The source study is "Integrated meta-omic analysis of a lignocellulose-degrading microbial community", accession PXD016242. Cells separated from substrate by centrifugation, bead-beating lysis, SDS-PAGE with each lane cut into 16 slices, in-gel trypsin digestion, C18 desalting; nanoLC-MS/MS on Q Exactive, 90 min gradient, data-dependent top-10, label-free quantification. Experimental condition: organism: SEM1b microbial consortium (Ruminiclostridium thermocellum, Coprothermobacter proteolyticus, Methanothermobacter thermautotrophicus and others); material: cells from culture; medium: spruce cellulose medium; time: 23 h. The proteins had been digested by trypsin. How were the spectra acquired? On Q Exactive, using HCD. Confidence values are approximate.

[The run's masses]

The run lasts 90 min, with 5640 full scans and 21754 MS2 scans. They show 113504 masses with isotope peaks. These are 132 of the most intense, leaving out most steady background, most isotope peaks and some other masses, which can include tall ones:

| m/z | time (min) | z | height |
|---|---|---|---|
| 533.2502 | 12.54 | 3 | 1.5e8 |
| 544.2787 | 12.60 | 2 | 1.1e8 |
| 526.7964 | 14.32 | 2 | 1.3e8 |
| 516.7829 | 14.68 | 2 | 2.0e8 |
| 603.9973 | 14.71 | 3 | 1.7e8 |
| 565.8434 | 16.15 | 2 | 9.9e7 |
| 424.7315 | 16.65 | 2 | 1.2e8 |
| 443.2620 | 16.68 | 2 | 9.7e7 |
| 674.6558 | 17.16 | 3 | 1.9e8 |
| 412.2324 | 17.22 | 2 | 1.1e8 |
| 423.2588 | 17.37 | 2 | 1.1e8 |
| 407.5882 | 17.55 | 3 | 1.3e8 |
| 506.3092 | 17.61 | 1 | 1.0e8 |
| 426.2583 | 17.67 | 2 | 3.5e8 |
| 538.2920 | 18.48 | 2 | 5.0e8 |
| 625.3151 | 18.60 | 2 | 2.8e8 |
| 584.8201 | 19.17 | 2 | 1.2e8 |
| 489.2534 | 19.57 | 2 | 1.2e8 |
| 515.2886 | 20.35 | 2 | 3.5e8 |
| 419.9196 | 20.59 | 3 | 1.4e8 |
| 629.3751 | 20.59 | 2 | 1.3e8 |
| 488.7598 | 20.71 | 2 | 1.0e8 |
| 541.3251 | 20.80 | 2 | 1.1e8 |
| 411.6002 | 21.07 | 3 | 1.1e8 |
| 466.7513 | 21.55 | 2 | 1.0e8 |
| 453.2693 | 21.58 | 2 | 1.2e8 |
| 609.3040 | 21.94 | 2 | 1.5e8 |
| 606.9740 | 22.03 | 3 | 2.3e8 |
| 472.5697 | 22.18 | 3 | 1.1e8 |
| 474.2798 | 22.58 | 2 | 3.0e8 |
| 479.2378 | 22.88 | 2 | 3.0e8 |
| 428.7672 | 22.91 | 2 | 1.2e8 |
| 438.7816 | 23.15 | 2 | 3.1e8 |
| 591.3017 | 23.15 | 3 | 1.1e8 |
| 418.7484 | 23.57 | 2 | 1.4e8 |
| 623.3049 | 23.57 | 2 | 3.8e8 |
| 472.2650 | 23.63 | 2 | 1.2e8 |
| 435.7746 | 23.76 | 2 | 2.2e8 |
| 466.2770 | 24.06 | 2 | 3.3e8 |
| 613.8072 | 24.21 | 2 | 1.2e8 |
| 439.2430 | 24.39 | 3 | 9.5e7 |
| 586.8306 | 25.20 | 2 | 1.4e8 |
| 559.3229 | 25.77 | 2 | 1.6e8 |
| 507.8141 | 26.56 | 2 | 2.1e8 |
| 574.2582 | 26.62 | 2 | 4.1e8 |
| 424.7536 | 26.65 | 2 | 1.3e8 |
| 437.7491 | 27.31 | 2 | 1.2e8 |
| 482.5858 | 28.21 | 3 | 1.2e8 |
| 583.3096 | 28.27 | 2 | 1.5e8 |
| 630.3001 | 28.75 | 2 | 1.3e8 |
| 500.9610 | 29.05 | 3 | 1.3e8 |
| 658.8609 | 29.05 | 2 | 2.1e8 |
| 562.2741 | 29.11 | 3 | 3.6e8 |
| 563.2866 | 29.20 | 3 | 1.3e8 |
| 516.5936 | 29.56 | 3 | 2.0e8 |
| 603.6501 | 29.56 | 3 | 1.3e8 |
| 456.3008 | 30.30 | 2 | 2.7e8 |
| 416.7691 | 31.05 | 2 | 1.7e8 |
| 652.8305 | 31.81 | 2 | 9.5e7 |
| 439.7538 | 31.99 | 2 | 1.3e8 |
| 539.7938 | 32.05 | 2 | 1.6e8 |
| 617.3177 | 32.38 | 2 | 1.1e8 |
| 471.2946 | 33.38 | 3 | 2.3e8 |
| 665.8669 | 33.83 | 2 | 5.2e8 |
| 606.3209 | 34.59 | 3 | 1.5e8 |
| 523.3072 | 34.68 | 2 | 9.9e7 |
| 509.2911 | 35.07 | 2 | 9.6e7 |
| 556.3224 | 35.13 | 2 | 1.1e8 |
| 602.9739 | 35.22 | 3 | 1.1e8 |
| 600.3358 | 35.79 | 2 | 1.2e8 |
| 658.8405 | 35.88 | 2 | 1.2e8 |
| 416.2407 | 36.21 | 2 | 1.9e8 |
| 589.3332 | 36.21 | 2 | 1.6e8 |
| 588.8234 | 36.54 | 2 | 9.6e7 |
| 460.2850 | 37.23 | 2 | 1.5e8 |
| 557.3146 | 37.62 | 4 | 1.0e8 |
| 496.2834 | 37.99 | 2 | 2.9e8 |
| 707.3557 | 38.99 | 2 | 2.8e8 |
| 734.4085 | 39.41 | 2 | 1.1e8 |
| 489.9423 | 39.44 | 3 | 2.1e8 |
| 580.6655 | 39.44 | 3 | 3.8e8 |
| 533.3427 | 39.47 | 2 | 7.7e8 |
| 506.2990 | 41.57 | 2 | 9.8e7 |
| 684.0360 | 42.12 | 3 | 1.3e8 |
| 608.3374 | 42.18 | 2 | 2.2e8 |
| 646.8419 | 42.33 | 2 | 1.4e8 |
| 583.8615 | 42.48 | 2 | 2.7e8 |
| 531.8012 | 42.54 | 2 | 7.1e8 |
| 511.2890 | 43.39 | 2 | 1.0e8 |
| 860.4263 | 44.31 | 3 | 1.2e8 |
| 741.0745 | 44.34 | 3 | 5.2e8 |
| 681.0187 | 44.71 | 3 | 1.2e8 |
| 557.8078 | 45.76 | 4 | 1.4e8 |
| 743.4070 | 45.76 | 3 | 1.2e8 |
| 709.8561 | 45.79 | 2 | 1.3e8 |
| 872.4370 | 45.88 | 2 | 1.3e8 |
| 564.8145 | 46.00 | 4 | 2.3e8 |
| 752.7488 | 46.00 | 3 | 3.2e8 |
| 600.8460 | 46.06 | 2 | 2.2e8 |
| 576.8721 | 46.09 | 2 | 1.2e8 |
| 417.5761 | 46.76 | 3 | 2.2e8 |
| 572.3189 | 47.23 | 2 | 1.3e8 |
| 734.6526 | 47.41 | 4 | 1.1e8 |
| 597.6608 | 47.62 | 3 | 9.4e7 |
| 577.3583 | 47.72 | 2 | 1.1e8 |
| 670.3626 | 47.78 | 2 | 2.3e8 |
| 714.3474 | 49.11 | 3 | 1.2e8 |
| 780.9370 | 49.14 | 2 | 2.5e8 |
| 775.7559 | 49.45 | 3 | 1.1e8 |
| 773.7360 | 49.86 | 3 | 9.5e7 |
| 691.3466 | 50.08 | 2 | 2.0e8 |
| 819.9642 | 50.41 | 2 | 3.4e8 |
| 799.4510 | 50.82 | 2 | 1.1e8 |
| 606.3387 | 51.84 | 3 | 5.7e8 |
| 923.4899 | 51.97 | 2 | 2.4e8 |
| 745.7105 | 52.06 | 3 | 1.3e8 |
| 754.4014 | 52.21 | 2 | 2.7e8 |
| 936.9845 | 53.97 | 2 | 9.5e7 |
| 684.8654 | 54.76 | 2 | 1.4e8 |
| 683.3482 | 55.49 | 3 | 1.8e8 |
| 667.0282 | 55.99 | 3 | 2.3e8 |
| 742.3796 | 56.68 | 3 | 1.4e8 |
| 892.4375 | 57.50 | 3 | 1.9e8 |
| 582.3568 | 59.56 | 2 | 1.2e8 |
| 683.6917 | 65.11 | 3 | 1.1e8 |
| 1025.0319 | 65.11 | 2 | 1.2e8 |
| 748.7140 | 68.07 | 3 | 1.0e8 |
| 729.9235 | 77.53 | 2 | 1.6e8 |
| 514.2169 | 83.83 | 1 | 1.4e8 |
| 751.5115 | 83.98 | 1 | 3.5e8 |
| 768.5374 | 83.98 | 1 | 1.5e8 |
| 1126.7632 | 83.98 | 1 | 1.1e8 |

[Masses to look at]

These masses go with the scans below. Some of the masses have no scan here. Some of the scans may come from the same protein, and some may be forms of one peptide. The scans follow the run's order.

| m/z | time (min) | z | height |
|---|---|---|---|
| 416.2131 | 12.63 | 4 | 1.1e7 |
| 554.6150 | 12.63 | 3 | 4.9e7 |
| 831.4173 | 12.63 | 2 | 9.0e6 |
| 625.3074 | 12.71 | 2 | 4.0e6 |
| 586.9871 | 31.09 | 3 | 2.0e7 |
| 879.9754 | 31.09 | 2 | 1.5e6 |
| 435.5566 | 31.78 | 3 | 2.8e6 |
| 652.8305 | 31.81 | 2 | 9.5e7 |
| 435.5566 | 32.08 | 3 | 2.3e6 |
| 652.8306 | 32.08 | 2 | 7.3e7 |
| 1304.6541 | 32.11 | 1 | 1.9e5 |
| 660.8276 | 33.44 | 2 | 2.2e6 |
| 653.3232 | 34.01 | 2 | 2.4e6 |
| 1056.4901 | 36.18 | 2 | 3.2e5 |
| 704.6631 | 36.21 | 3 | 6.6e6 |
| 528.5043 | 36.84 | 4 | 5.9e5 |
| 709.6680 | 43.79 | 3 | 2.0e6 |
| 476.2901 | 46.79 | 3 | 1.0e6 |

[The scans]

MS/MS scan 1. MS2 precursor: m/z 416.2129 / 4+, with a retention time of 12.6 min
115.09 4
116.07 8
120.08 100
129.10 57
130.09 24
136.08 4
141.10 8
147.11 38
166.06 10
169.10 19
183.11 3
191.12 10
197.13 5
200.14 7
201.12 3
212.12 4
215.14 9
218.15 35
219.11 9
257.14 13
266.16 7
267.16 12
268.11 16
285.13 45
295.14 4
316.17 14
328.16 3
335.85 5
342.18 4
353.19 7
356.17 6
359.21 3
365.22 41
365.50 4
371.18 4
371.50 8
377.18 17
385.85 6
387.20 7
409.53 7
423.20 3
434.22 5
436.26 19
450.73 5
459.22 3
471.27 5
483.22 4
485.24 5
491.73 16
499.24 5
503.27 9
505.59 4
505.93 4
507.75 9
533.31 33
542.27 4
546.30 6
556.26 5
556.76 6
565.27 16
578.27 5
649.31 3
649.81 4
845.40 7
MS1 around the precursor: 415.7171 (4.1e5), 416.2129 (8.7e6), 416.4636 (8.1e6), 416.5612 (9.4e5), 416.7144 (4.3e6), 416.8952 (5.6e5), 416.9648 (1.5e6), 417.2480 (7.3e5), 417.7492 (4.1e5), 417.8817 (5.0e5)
What each peak is:
  147.11 y1+ +K
  218.15 y2+ +A
  365.22 y3+ +F
  183.11 y3++
  436.26 y4+ +A
  533.31 y5+ +P
  267.16 y5++
  505.59 y13+++
  285.13 b2+ +FH
  542.27 b4+ +KE
  450.73 b7++ +ETK
  507.75 b8++ +N
  565.27 b9++ +D
  377.18 b9+++
  409.53 b10+++ +P
  649.31 b11++ +A
  129.10 y1-H2O+
  130.09 y1-NH3+
  200.14 y2-H2O+
  201.12 y2-NH3+
  499.24 b8-NH3++
  556.26 b9-H2O++
  556.76 b9-NH3++
  257.14 a2+
  141.10 internal-PA-CO
  169.10 internal-PA
  191.12 internal-AF-CO
  219.11 internal-AF
  266.16 internal-HK
  316.17 internal-PAF
  387.20 internal-PAFA
  459.22 internal-TKND
  120.08 imm. F
  505.93 y13+++ 13C
  649.81 b11++ 13C
Potential peptides:
* FHKEETKNDPAFAK: 0.99
From: Phosphoglycerate kinase (pgk, A3DBQ0, Acetivibrio thermocellus)

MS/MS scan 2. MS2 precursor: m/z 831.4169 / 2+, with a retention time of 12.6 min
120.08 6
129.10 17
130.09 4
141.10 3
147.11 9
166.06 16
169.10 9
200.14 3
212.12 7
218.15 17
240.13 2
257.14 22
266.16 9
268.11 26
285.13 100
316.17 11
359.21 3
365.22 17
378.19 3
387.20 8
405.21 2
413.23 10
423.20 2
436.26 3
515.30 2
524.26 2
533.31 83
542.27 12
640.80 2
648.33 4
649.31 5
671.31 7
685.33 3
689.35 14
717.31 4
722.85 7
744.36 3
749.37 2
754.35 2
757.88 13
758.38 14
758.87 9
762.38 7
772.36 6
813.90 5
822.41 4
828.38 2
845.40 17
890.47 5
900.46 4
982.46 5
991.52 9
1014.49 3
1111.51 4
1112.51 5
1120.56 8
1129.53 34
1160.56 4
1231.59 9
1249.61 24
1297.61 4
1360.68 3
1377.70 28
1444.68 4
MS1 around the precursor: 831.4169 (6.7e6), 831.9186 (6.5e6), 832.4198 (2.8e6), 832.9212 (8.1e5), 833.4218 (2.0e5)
Same neutral mass as scan 1, in a different charge state and at about the same time. Shared peaks include that scan's b2+, b4+, b11++, y1+, y2+, y3+, y4+ and y5+.
What each peak is:
  147.11 y1+ +K
  218.15 y2+ +A
  365.22 y3+ +F
  436.26 y4+ +A
  533.31 y5+ +P
  648.33 y6+ +D
  762.38 y7+ +N
  890.47 y8+ +K
  991.52 y9+ +T
  1120.56 y10+ +E
  1249.61 y11+ +E
  1377.70 y12+ +K
  689.35 y12++
  757.88 y13++ +H
  285.13 b2+ +FH
  413.23 b3+ +K
  542.27 b4+ +E
  671.31 b5+ +E
  772.36 b6+ +T
  900.46 b7+ +K
  1014.49 b8+ +N
  1129.53 b9+ +D
  1297.61 b11+ +PA
  649.31 b11++
  1444.68 b12+ +F
  722.85 b12++
  129.10 y1-H2O+
  130.09 y1-NH3+
  200.14 y2-H2O+
  744.36 y7-H2O+
  1231.59 y11-H2O+
  1360.68 y12-NH3+
  524.26 b4-H2O+
  754.35 b6-H2O+
  1111.51 b9-H2O+
  1112.51 b9-NH3+
  640.80 b11-NH3++
  257.14 a2+
  822.41 precursor-H2O++
  141.10 internal-PA-CO
  169.10 internal-PA
  266.16 internal-HK
  316.17 internal-PAF
  387.20 internal-PAFA
  120.08 imm. F
  758.38 y13++ 13C
Potential peptides:
* FHKEETKNDPAFAK: 0.99
From: Phosphoglycerate kinase (pgk, A3DBQ0, Acetivibrio thermocellus)

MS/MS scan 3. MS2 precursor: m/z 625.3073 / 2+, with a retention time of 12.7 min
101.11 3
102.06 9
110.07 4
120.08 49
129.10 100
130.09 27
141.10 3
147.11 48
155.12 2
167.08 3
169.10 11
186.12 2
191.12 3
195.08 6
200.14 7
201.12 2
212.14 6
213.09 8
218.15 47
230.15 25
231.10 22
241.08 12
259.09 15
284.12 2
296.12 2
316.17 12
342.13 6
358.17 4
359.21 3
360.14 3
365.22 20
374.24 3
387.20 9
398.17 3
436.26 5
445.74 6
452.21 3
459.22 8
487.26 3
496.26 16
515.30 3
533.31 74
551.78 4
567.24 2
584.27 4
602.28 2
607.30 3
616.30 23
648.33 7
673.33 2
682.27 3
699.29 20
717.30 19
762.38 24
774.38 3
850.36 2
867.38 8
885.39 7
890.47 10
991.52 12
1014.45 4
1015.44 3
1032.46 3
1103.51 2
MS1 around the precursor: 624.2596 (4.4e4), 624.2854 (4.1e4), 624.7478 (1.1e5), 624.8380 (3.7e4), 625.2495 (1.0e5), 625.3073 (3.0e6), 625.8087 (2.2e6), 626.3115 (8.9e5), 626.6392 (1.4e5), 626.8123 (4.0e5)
Compared with scan 2, the neutral mass is about 412.22 Da lighter. Recurring here: scan 2's y2+, y3+, y4+, y5+, y6+, y7+, y8+ and y9+. Shifted by that mass: scan 2's b5+ to 259.09 (b2+ here), b6+ to 360.14 (b3+ here), b8+ to 602.28 (b5+ here), b9+ to 717.30 (b6+ here), b11+ to 885.39 (b8+ here).
What each peak is:
  147.11 y1+ +K
  218.15 y2+ +A
  365.22 y3+ +F
  436.26 y4+ +A
  533.31 y5+ +P
  648.33 y6+ +D
  762.38 y7+ +N
  890.47 y8+ +K
  445.74 y8++
  991.52 y9+ +T
  496.26 y9++
  259.09 b2+ +EE
  360.14 b3+ +T
  602.28 b5+ +KN
  717.30 b6+ +D
  885.39 b8+ +PA
  1032.46 b9+ +F
  1103.51 b10+ +A
  129.10 y1-H2O+
  130.09 y1-NH3+
  200.14 y2-H2O+
  201.12 y2-NH3+
  487.26 y9-H2O++
  551.78 y10-H2O++
  241.08 b2-H2O+
  342.13 b3-H2O+
  584.27 b5-H2O+
  699.29 b6-H2O+
  867.38 b8-H2O+
  1014.45 b9-H2O+
  1015.44 b9-NH3+
  102.06 a1+
  231.10 a2+
  616.30 precursor-H2O++
  141.10 internal-PA-CO
  169.10 internal-PA
  212.14 internal-TK-H2O
  213.09 internal-DP
  230.15 internal-TK
  284.12 internal-DPA
  316.17 internal-PAF
  358.17 internal-KND
  387.20 internal-PAFA
  398.17 internal-NDPA
  459.22 internal-TKND
  101.11 imm. K
  120.08 imm. F
Potential peptides:
* EETKNDPAFAK: 0.99
From: Phosphoglycerate kinase (pgk, A3DBQ0, Acetivibrio thermocellus)

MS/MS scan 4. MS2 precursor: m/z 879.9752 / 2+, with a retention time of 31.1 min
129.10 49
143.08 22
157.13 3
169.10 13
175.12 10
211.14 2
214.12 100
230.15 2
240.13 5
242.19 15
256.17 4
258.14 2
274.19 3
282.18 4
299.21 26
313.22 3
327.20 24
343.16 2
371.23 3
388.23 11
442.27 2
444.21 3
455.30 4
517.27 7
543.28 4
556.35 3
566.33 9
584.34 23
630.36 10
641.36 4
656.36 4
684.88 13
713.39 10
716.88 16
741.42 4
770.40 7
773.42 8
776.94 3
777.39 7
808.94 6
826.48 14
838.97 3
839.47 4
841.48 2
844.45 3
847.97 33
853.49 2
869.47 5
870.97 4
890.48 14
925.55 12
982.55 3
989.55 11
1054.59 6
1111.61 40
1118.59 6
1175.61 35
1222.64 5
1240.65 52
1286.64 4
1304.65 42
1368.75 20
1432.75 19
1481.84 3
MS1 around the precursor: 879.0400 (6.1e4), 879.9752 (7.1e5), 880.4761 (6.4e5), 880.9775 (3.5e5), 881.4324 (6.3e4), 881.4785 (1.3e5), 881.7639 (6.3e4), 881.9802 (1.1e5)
What each peak is:
  175.12 y1+ +R
  274.19 y2+ +V
  388.23 y3+ +N
  517.27 y4+ +E
  630.36 y5+ +L
  777.39 y6+ +M(ox)
  890.48 y7+ +L
  989.55 y8+ +V
  1118.59 y9+ +E
  1175.61 y10+ +G
  1304.65 y11+ +E
  1432.75 y12+ +K
  716.88 y12++
  773.42 y13++ +L
  808.94 y14++ +A
  844.45 y15++ +A
  143.08 b2+ +AA
  214.12 b3+ +A
  327.20 b4+ +L
  455.30 b5+ +K
  584.34 b6+ +E
  641.36 b7+ +G
  770.40 b8+ +E
  869.47 b9+ +V
  982.55 b10+ +L
  713.39 y6-CH4SO+
  826.48 y7-CH4SO+
  925.55 y8-CH4SO+
  1054.59 y9-CH4SO+
  1111.61 y10-CH4SO+
  1240.65 y11-CH4SO+
  1286.64 y11-H2O+
  1368.75 y12-CH4SO+
  684.88 y12-CH4SO++
  1481.84 y13-CH4SO+
  741.42 y13-CH4SO++
  776.94 y14-CH4SO++
  566.33 b6-H2O+
  299.21 a4+
  556.35 a6+
  841.48 a9+
  847.97 precursor-CH4SO++
  870.97 precursor-H2O++
  230.15 internal-KE-CO
  240.13 internal-KE-H2O
  242.19 internal-LK
  256.17 internal-AAL
  258.14 internal-KE
  313.22 internal-ALK
  343.16 internal-ENV
  371.23 internal-LKE
  442.27 internal-ALKE
  444.21 internal-KEGE
Potential peptides:
* AAALKEGEVLM(ox)LENVR: 0.99
From: Phosphoglycerate kinase (pgk, A3DBQ0, Acetivibrio thermocellus)

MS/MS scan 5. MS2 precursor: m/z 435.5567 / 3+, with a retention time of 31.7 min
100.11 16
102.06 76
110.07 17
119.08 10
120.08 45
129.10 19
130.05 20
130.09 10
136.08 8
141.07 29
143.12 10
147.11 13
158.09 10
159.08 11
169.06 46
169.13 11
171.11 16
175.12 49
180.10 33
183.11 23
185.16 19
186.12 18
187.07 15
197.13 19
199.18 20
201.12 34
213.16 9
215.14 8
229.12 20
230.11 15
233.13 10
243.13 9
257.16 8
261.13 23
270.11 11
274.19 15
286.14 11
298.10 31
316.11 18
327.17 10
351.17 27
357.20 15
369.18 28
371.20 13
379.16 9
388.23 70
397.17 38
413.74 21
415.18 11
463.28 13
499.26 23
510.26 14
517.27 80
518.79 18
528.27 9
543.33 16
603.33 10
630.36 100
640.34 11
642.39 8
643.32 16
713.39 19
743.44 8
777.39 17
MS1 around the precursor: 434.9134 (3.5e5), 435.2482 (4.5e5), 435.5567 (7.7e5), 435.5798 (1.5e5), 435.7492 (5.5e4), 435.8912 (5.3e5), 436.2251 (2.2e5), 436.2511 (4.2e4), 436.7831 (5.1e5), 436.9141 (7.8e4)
Against scan 4, the neutral mass is about 454.29 Da lighter. The peaks in common include that scan's y1+, y2+, y3+, y4+, y5+ and y6+. Moved by the same mass: scan 4's b7+ to 187.07 (b2+ here), b8+ to 316.11 (b3+ here), b9+ to 415.18 (b4+ here), b10+ to 528.27 (b5+ here).
What each peak is:
  175.12 y1+ +R
  274.19 y2+ +V
  388.23 y3+ +N
  517.27 y4+ +E
  630.36 y5+ +L
  777.39 y6+ +M(ox)
  187.07 b2+ +EG
  316.11 b3+ +E
  415.18 b4+ +V
  528.27 b5+ +L
  158.09 y1-NH3+
  257.16 y2-NH3+
  371.20 y3-NH3+
  499.26 y4-H2O+
  713.39 y6-CH4SO+
  169.06 b2-H2O+
  298.10 b3-H2O+
  397.17 b4-H2O+
  510.26 b5-H2O+
  102.06 a1+
  159.08 a2+
  185.16 internal-VL-CO
  201.12 internal-EV-CO
  213.16 internal-VL
  215.14 internal-LE-CO
  229.12 internal-EV
  233.13 internal-LM(ox)-CO
  243.13 internal-LE
  261.13 internal-LM(ox)
  286.14 internal-GEV
Potential peptides:
* EGEVLM(ox)LENVR: 0.99
From: Phosphoglycerate kinase (pgk, A3DBQ0, Acetivibrio thermocellus)

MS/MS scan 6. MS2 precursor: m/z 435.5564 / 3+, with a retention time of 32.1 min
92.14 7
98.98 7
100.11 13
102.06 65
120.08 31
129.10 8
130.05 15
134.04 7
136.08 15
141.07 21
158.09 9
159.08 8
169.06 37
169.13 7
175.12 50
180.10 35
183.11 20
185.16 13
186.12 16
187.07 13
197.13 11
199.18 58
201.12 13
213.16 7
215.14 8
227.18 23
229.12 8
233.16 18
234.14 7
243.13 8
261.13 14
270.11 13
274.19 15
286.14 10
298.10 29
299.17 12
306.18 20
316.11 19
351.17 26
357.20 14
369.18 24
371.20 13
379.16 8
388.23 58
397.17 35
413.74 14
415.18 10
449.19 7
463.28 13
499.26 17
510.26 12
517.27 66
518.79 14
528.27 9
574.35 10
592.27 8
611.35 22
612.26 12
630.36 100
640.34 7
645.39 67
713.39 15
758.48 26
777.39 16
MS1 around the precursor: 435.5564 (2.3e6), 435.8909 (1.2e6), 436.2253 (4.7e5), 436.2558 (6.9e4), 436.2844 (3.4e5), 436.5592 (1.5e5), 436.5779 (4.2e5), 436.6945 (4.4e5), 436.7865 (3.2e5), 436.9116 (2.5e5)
The same precursor as scan 5 and at about the same time. Recurring here: scan 5's b4+, b5+, y1+, y2+, y3+, y4+, y5+ and y6+.
What each peak is:
  175.12 y1+ +R
  274.19 y2+ +V
  388.23 y3+ +N
  517.27 y4+ +E
  630.36 y5+ +L
  777.39 y6+ +M(ox)
  187.07 b2+ +EG
  316.11 b3+ +E
  415.18 b4+ +V
  528.27 b5+ +L
  158.09 y1-NH3+
  371.20 y3-NH3+
  499.26 y4-H2O+
  713.39 y6-CH4SO+
  169.06 b2-H2O+
  298.10 b3-H2O+
  397.17 b4-H2O+
  510.26 b5-H2O+
  102.06 a1+
  159.08 a2+
  185.16 internal-VL-CO
  201.12 internal-EV-CO
  213.16 internal-VL
  215.14 internal-LE-CO
  229.12 internal-EV
  243.13 internal-LE
  261.13 internal-LM(ox)
  286.14 internal-GEV
Potential peptides:
* EGEVLM(ox)LENVR: 0.99
From: Phosphoglycerate kinase (pgk, A3DBQ0, Acetivibrio thermocellus)

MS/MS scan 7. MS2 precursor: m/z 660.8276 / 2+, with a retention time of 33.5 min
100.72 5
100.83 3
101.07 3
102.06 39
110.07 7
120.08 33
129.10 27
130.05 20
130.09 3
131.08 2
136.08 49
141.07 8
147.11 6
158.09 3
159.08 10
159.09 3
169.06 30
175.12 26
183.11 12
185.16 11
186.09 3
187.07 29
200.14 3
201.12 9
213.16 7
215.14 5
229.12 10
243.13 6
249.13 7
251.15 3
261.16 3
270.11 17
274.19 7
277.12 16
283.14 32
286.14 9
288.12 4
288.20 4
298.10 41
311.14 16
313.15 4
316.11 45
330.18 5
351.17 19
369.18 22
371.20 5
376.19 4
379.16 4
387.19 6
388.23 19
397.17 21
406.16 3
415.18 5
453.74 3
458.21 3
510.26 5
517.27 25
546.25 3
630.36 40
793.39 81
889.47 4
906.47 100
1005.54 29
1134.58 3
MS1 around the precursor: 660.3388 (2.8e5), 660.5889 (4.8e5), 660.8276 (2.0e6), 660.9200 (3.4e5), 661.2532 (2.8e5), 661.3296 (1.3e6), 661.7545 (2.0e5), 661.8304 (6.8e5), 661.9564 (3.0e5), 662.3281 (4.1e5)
Relative to scan 5, this peptide measures about 15.99 Da heavier. Shared peaks include that scan's b2+, b3+, b4+, y1+, y2+, y3+, y4+ and y5+. Moved by the same mass: that scan's y6+ to 793.39.
What each peak is:
  175.12 y1+ +R
  274.19 y2+ +V
  388.23 y3+ +N
  517.27 y4+ +E
  630.36 y5+ +L
  793.39 y6+ +M(diox)
  906.47 y7+ +L
  453.74 y7++
  1005.54 y8+ +V
  1134.58 y9+ +E
  187.07 b2+ +EG
  316.11 b3+ +E
  415.18 b4+ +V
  158.09 y1-NH3+
  371.20 y3-NH3+
  169.06 b2-H2O+
  298.10 b3-H2O+
  397.17 b4-H2O+
  510.26 b5-H2O+
  102.06 a1+
  159.08 a2+
  288.12 a3+
  387.19 a4+
  185.16 internal-VL-CO
  201.12 internal-EV-CO
  213.16 internal-VL
  215.14 internal-LE-CO
  229.12 internal-EV
  243.13 internal-LE
  249.13 internal-LM(diox)-CO
  277.12 internal-LM(diox)
  286.14 internal-GEV
  376.19 internal-VLM(diox)
  406.16 internal-M(diox)LE
Potential peptides:
* EGEVLM(diox)LENVR: 0.90
From: Phosphoglycerate kinase (pgk, A3DBQ0, Acetivibrio thermocellus)

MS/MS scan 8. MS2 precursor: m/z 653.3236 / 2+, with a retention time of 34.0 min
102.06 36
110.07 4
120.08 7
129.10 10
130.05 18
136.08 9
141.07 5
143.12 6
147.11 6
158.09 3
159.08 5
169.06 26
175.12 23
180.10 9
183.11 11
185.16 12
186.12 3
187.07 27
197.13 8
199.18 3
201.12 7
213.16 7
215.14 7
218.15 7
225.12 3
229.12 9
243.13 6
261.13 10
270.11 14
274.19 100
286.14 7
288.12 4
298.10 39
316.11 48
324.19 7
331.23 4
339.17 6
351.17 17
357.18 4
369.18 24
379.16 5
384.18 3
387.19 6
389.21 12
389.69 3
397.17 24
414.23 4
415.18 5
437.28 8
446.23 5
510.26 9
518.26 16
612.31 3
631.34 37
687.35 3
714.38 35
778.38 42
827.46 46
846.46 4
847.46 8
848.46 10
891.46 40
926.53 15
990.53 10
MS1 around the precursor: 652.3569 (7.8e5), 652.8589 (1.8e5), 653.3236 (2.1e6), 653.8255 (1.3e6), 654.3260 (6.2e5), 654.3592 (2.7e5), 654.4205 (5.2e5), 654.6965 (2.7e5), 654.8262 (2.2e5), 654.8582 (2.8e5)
Compared with scan 5, the neutral mass is about 0.98 Da heavier. The peaks in common include that scan's b2+, b3+, b4+, y1+ and y2+. Moved by the same mass: that scan's y3+ to 389.21, y4+ to 518.26, y5+ to 631.34, y6+ to 778.38.
What each peak is:
  175.12 y1+ +R
  274.19 y2+ +V
  389.21 y3+ +N(deam)
  518.26 y4+ +E
  631.34 y5+ +L
  778.38 y6+ +M(ox)
  389.69 y6++
  891.46 y7+ +L
  446.23 y7++
  990.53 y8+ +V
  187.07 b2+ +EG
  316.11 b3+ +E
  415.18 b4+ +V
  158.09 y1-NH3+
  714.38 y6-CH4SO+
  827.46 y7-CH4SO+
  414.23 y7-CH4SO++
  926.53 y8-CH4SO+
  169.06 b2-H2O+
  298.10 b3-H2O+
  397.17 b4-H2O+
  510.26 b5-H2O+
  102.06 a1+
  159.08 a2+
  288.12 a3+
  387.19 a4+
  185.16 internal-VL-CO
  201.12 internal-EV-CO
  213.16 internal-VL
  215.14 internal-LE-CO
  225.12 internal-LE-H2O
  229.12 internal-EV
  243.13 internal-LE
  261.13 internal-LM(ox)
  286.14 internal-GEV
Potential peptides:
* EGEVLM(ox)LEN(deam)VR: 0.99
From: Phosphoglycerate kinase (pgk, A3DBQ0, Acetivibrio thermocellus)

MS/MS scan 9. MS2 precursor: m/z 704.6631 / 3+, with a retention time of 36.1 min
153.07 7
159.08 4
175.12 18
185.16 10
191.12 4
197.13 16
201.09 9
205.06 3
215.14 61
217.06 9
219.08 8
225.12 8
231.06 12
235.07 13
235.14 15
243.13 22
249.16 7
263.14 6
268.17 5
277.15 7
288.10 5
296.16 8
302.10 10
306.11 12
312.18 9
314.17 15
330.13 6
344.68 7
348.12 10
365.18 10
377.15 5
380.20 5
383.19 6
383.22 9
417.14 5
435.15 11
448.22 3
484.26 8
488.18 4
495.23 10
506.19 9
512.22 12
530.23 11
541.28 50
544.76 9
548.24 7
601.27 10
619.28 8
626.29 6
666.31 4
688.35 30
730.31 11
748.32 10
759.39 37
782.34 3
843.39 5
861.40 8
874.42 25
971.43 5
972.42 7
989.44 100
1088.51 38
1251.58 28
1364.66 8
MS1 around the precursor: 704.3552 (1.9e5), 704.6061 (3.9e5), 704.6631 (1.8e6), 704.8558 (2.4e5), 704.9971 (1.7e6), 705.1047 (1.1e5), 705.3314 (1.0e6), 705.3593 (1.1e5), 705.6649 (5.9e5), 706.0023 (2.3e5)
What each peak is:
  175.12 y1+ +R
  312.18 y2+ +H
  383.22 y3+ +A
  484.26 y4+ +T
  541.28 y5+ +G
  688.35 y6+ +F
  344.68 y6++
  759.39 y7+ +A
  380.20 y7++
  874.42 y8+ +D
  989.44 y9+ +N(deam)
  495.23 y9++
  1088.51 y10+ +V
  544.76 y10++
  1251.58 y11+ +Y
  626.29 y11++
  1364.66 y12+ +I
  243.13 b2+ +EL
  314.17 b3+ +A
  548.24 b5+ +SM(ox)
  619.28 b6+ +A
  748.32 b7+ +E
  861.40 b8+ +I
  971.43 y9-H2O+
  972.42 y9-NH3+
  225.12 b2-H2O+
  296.16 b3-H2O+
  383.19 b4-H2O+
  530.23 b5-H2O+
  601.27 b6-H2O+
  730.31 b7-H2O+
  843.39 b8-H2O+
  215.14 a2+
  159.08 internal-AS
  201.09 internal-AE
  217.06 internal-SM(ox)-H2O
  219.08 internal-M(ox)A
  231.06 internal-N(deam)D
  235.07 internal-SM(ox)
  235.14 internal-YV-CO
  249.16 internal-IY-CO
  263.14 internal-YV
  277.15 internal-IY
  288.10 internal-ASM(ox)-H2O
  302.10 internal-N(deam)DA
  306.11 internal-ASM(ox)
  330.13 internal-VN(deam)D
  348.12 internal-M(ox)AE
  377.15 internal-ASM(ox)A
  435.15 internal-SM(ox)AE
Potential peptides:
* ELASM(ox)AEIYVN(deam)DAFGTAHR: 0.99
From: Phosphoglycerate kinase (pgk, A3DBQ0, Acetivibrio thermocellus)

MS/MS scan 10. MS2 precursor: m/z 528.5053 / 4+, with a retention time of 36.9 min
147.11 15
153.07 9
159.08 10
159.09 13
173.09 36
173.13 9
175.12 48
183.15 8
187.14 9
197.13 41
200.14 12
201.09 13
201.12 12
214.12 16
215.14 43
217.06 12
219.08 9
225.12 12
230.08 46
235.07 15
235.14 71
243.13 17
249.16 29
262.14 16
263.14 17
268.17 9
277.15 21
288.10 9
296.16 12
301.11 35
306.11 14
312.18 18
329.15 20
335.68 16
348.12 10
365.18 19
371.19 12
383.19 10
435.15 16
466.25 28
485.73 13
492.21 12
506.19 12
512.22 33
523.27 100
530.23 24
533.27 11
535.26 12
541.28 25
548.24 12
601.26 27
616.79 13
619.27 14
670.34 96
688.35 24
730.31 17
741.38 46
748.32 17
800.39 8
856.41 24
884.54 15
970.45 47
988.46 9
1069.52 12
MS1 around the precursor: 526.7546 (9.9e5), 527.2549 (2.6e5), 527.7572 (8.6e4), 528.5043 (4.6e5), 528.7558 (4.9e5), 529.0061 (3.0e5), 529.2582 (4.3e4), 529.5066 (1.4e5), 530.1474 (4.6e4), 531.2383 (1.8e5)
Compared with scan 9, the neutral mass is about 0.98 Da lighter. Recurring here: that scan's b2+, b5+, b6+, b7+, y1+, y2+, y5+ and y6+. Moved by the same mass: scan 9's y9+ to 988.46.
What each peak is:
  175.12 y1+ +R
  312.18 y2+ +H
  541.28 y5+ +GTA
  688.35 y6+ +F
  988.46 y9+ +NDA
  243.13 b2+ +EL
  548.24 b5+ +ASM(ox)
  619.27 b6+ +A
  748.32 b7+ +E
  466.25 y4-H2O+
  523.27 y5-H2O+
  262.14 y5-H2O++
  670.34 y6-H2O+
  335.68 y6-H2O++
  741.38 y7-H2O+
  371.19 y7-H2O++
  856.41 y8-H2O+
  970.45 y9-H2O+
  485.73 y9-H2O++
  1069.52 y10-H2O+
  535.26 y10-H2O++
  616.79 y11-H2O++
  225.12 b2-H2O+
  296.16 b3-H2O+
  383.19 b4-H2O+
  530.23 b5-H2O+
  601.26 b6-H2O+
  730.31 b7-H2O+
  215.14 a2+
  159.08 internal-AS
  173.09 internal-TA
  201.09 internal-AE
  214.12 internal-VN
  217.06 internal-SM(ox)-H2O
  219.08 internal-M(ox)A
  230.08 internal-ND
  235.07 internal-SM(ox)
  235.14 internal-YV-CO
  249.16 internal-IY-CO
  263.14 internal-YV
  277.15 internal-IY
  288.10 internal-ASM(ox)-H2O
  301.11 internal-NDA
  306.11 internal-ASM(ox)
  329.15 internal-VND
  348.12 internal-M(ox)AE
  435.15 internal-SM(ox)AE
  492.21 internal-YVND
Potential peptides:
* ELASM(ox)AEIYVNDAFGTAHR: 0.99
From: Phosphoglycerate kinase (pgk, A3DBQ0, Acetivibrio thermocellus)

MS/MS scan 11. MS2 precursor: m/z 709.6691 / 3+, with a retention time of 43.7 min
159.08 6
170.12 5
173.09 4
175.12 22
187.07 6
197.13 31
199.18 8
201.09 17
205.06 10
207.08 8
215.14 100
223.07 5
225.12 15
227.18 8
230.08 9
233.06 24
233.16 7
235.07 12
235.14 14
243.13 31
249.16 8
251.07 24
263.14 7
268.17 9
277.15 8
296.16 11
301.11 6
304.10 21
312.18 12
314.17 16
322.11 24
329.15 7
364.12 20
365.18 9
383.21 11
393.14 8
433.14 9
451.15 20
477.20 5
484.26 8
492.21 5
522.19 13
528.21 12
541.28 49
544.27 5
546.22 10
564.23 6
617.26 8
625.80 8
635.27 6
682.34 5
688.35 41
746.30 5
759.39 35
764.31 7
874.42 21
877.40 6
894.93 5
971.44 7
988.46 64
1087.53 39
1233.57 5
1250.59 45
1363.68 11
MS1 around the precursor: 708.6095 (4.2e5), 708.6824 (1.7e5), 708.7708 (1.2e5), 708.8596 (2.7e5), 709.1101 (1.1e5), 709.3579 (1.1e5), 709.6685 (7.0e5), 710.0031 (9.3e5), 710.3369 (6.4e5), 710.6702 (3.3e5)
Compared with scan 10, this peptide measures about 15.99 Da heavier. Recurring here: scan 10's b2+, y1+, y2+, y5+, y6+ and y9+. Shifted by that mass: that scan's b5+ to 564.23, b6+ to 635.27, b7+ to 764.31.
What each peak is:
  175.12 y1+ +R
  312.18 y2+ +H
  383.21 y3+ +A
  484.26 y4+ +T
  541.28 y5+ +G
  688.35 y6+ +F
  759.39 y7+ +A
  874.42 y8+ +D
  988.46 y9+ +N
  1087.53 y10+ +V
  544.27 y10++
  1250.59 y11+ +Y
  625.80 y11++
  1363.68 y12+ +I
  682.34 y12++
  243.13 b2+ +EL
  314.17 b3+ +A
  564.23 b5+ +SM(diox)
  635.27 b6+ +A
  764.31 b7+ +E
  877.40 b8+ +I
  971.44 y9-NH3+
  1233.57 y11-NH3+
  225.12 b2-H2O+
  296.16 b3-H2O+
  546.22 b5-H2O+
  617.26 b6-H2O+
  746.30 b7-H2O+
  215.14 a2+
  159.08 internal-AS
  173.09 internal-TA
  187.07 internal-DA
  201.09 internal-AE
  207.08 internal-M(diox)A-CO
  223.07 internal-SM(diox)-CO
  230.08 internal-ND
  233.06 internal-SM(diox)-H2O
  235.07 internal-M(diox)A
  235.14 internal-YV-CO
  249.16 internal-IY-CO
  251.07 internal-SM(diox)
  263.14 internal-YV
  277.15 internal-IY
  301.11 internal-NDA
  304.10 internal-ASM(diox)-H2O
  322.11 internal-ASM(diox)
  329.15 internal-VND
  364.12 internal-M(diox)AE
  393.14 internal-ASM(diox)A
  451.15 internal-SM(diox)AE
  477.20 internal-M(diox)AEI
  492.21 internal-YVND
Potential peptides:
* ELASM(diox)AEIYVNDAFGTAHR: 0.90
From: Phosphoglycerate kinase (pgk, A3DBQ0, Acetivibrio thermocellus)

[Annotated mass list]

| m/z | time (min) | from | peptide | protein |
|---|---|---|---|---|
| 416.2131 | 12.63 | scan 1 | FHKEETKNDPAFAK | pgk |
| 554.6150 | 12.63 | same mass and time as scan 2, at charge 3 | FHKEETKNDPAFAK | pgk |
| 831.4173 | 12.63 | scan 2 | FHKEETKNDPAFAK | pgk |
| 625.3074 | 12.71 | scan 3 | EETKNDPAFAK | pgk |
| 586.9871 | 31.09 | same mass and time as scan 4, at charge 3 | AAALKEGEVLM(ox)LENVR | pgk |
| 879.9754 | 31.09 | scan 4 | AAALKEGEVLM(ox)LENVR | pgk |
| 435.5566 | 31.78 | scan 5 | EGEVLM(ox)LENVR | pgk |
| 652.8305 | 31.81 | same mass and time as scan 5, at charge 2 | EGEVLM(ox)LENVR | pgk |
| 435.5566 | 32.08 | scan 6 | EGEVLM(ox)LENVR | pgk |
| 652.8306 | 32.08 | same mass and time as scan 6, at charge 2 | EGEVLM(ox)LENVR | pgk |
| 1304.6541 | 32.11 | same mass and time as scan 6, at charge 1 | EGEVLM(ox)LENVR | pgk |
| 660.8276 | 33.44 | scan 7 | EGEVLM(diox)LENVR | pgk |
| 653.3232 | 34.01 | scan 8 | EGEVLM(ox)LEN(deam)VR | pgk |
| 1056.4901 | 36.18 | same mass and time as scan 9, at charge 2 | ELASM(ox)AEIYVN(deam)DAFGTAHR | pgk |
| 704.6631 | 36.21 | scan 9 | ELASM(ox)AEIYVN(deam)DAFGTAHR | pgk |
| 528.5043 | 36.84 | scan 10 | ELASM(ox)AEIYVNDAFGTAHR | pgk |
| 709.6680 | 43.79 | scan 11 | ELASM(diox)AEIYVNDAFGTAHR | pgk |
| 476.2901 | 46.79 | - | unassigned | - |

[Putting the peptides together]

- Scans 1, 2, 3, 4, 5, 6, 7, 8, 9, 10 and 11: 5 peptides of Phosphoglycerate kinase (pgk, A3DBQ0, Acetivibrio thermocellus). These scans cover residues 107-155 of its 397 residues.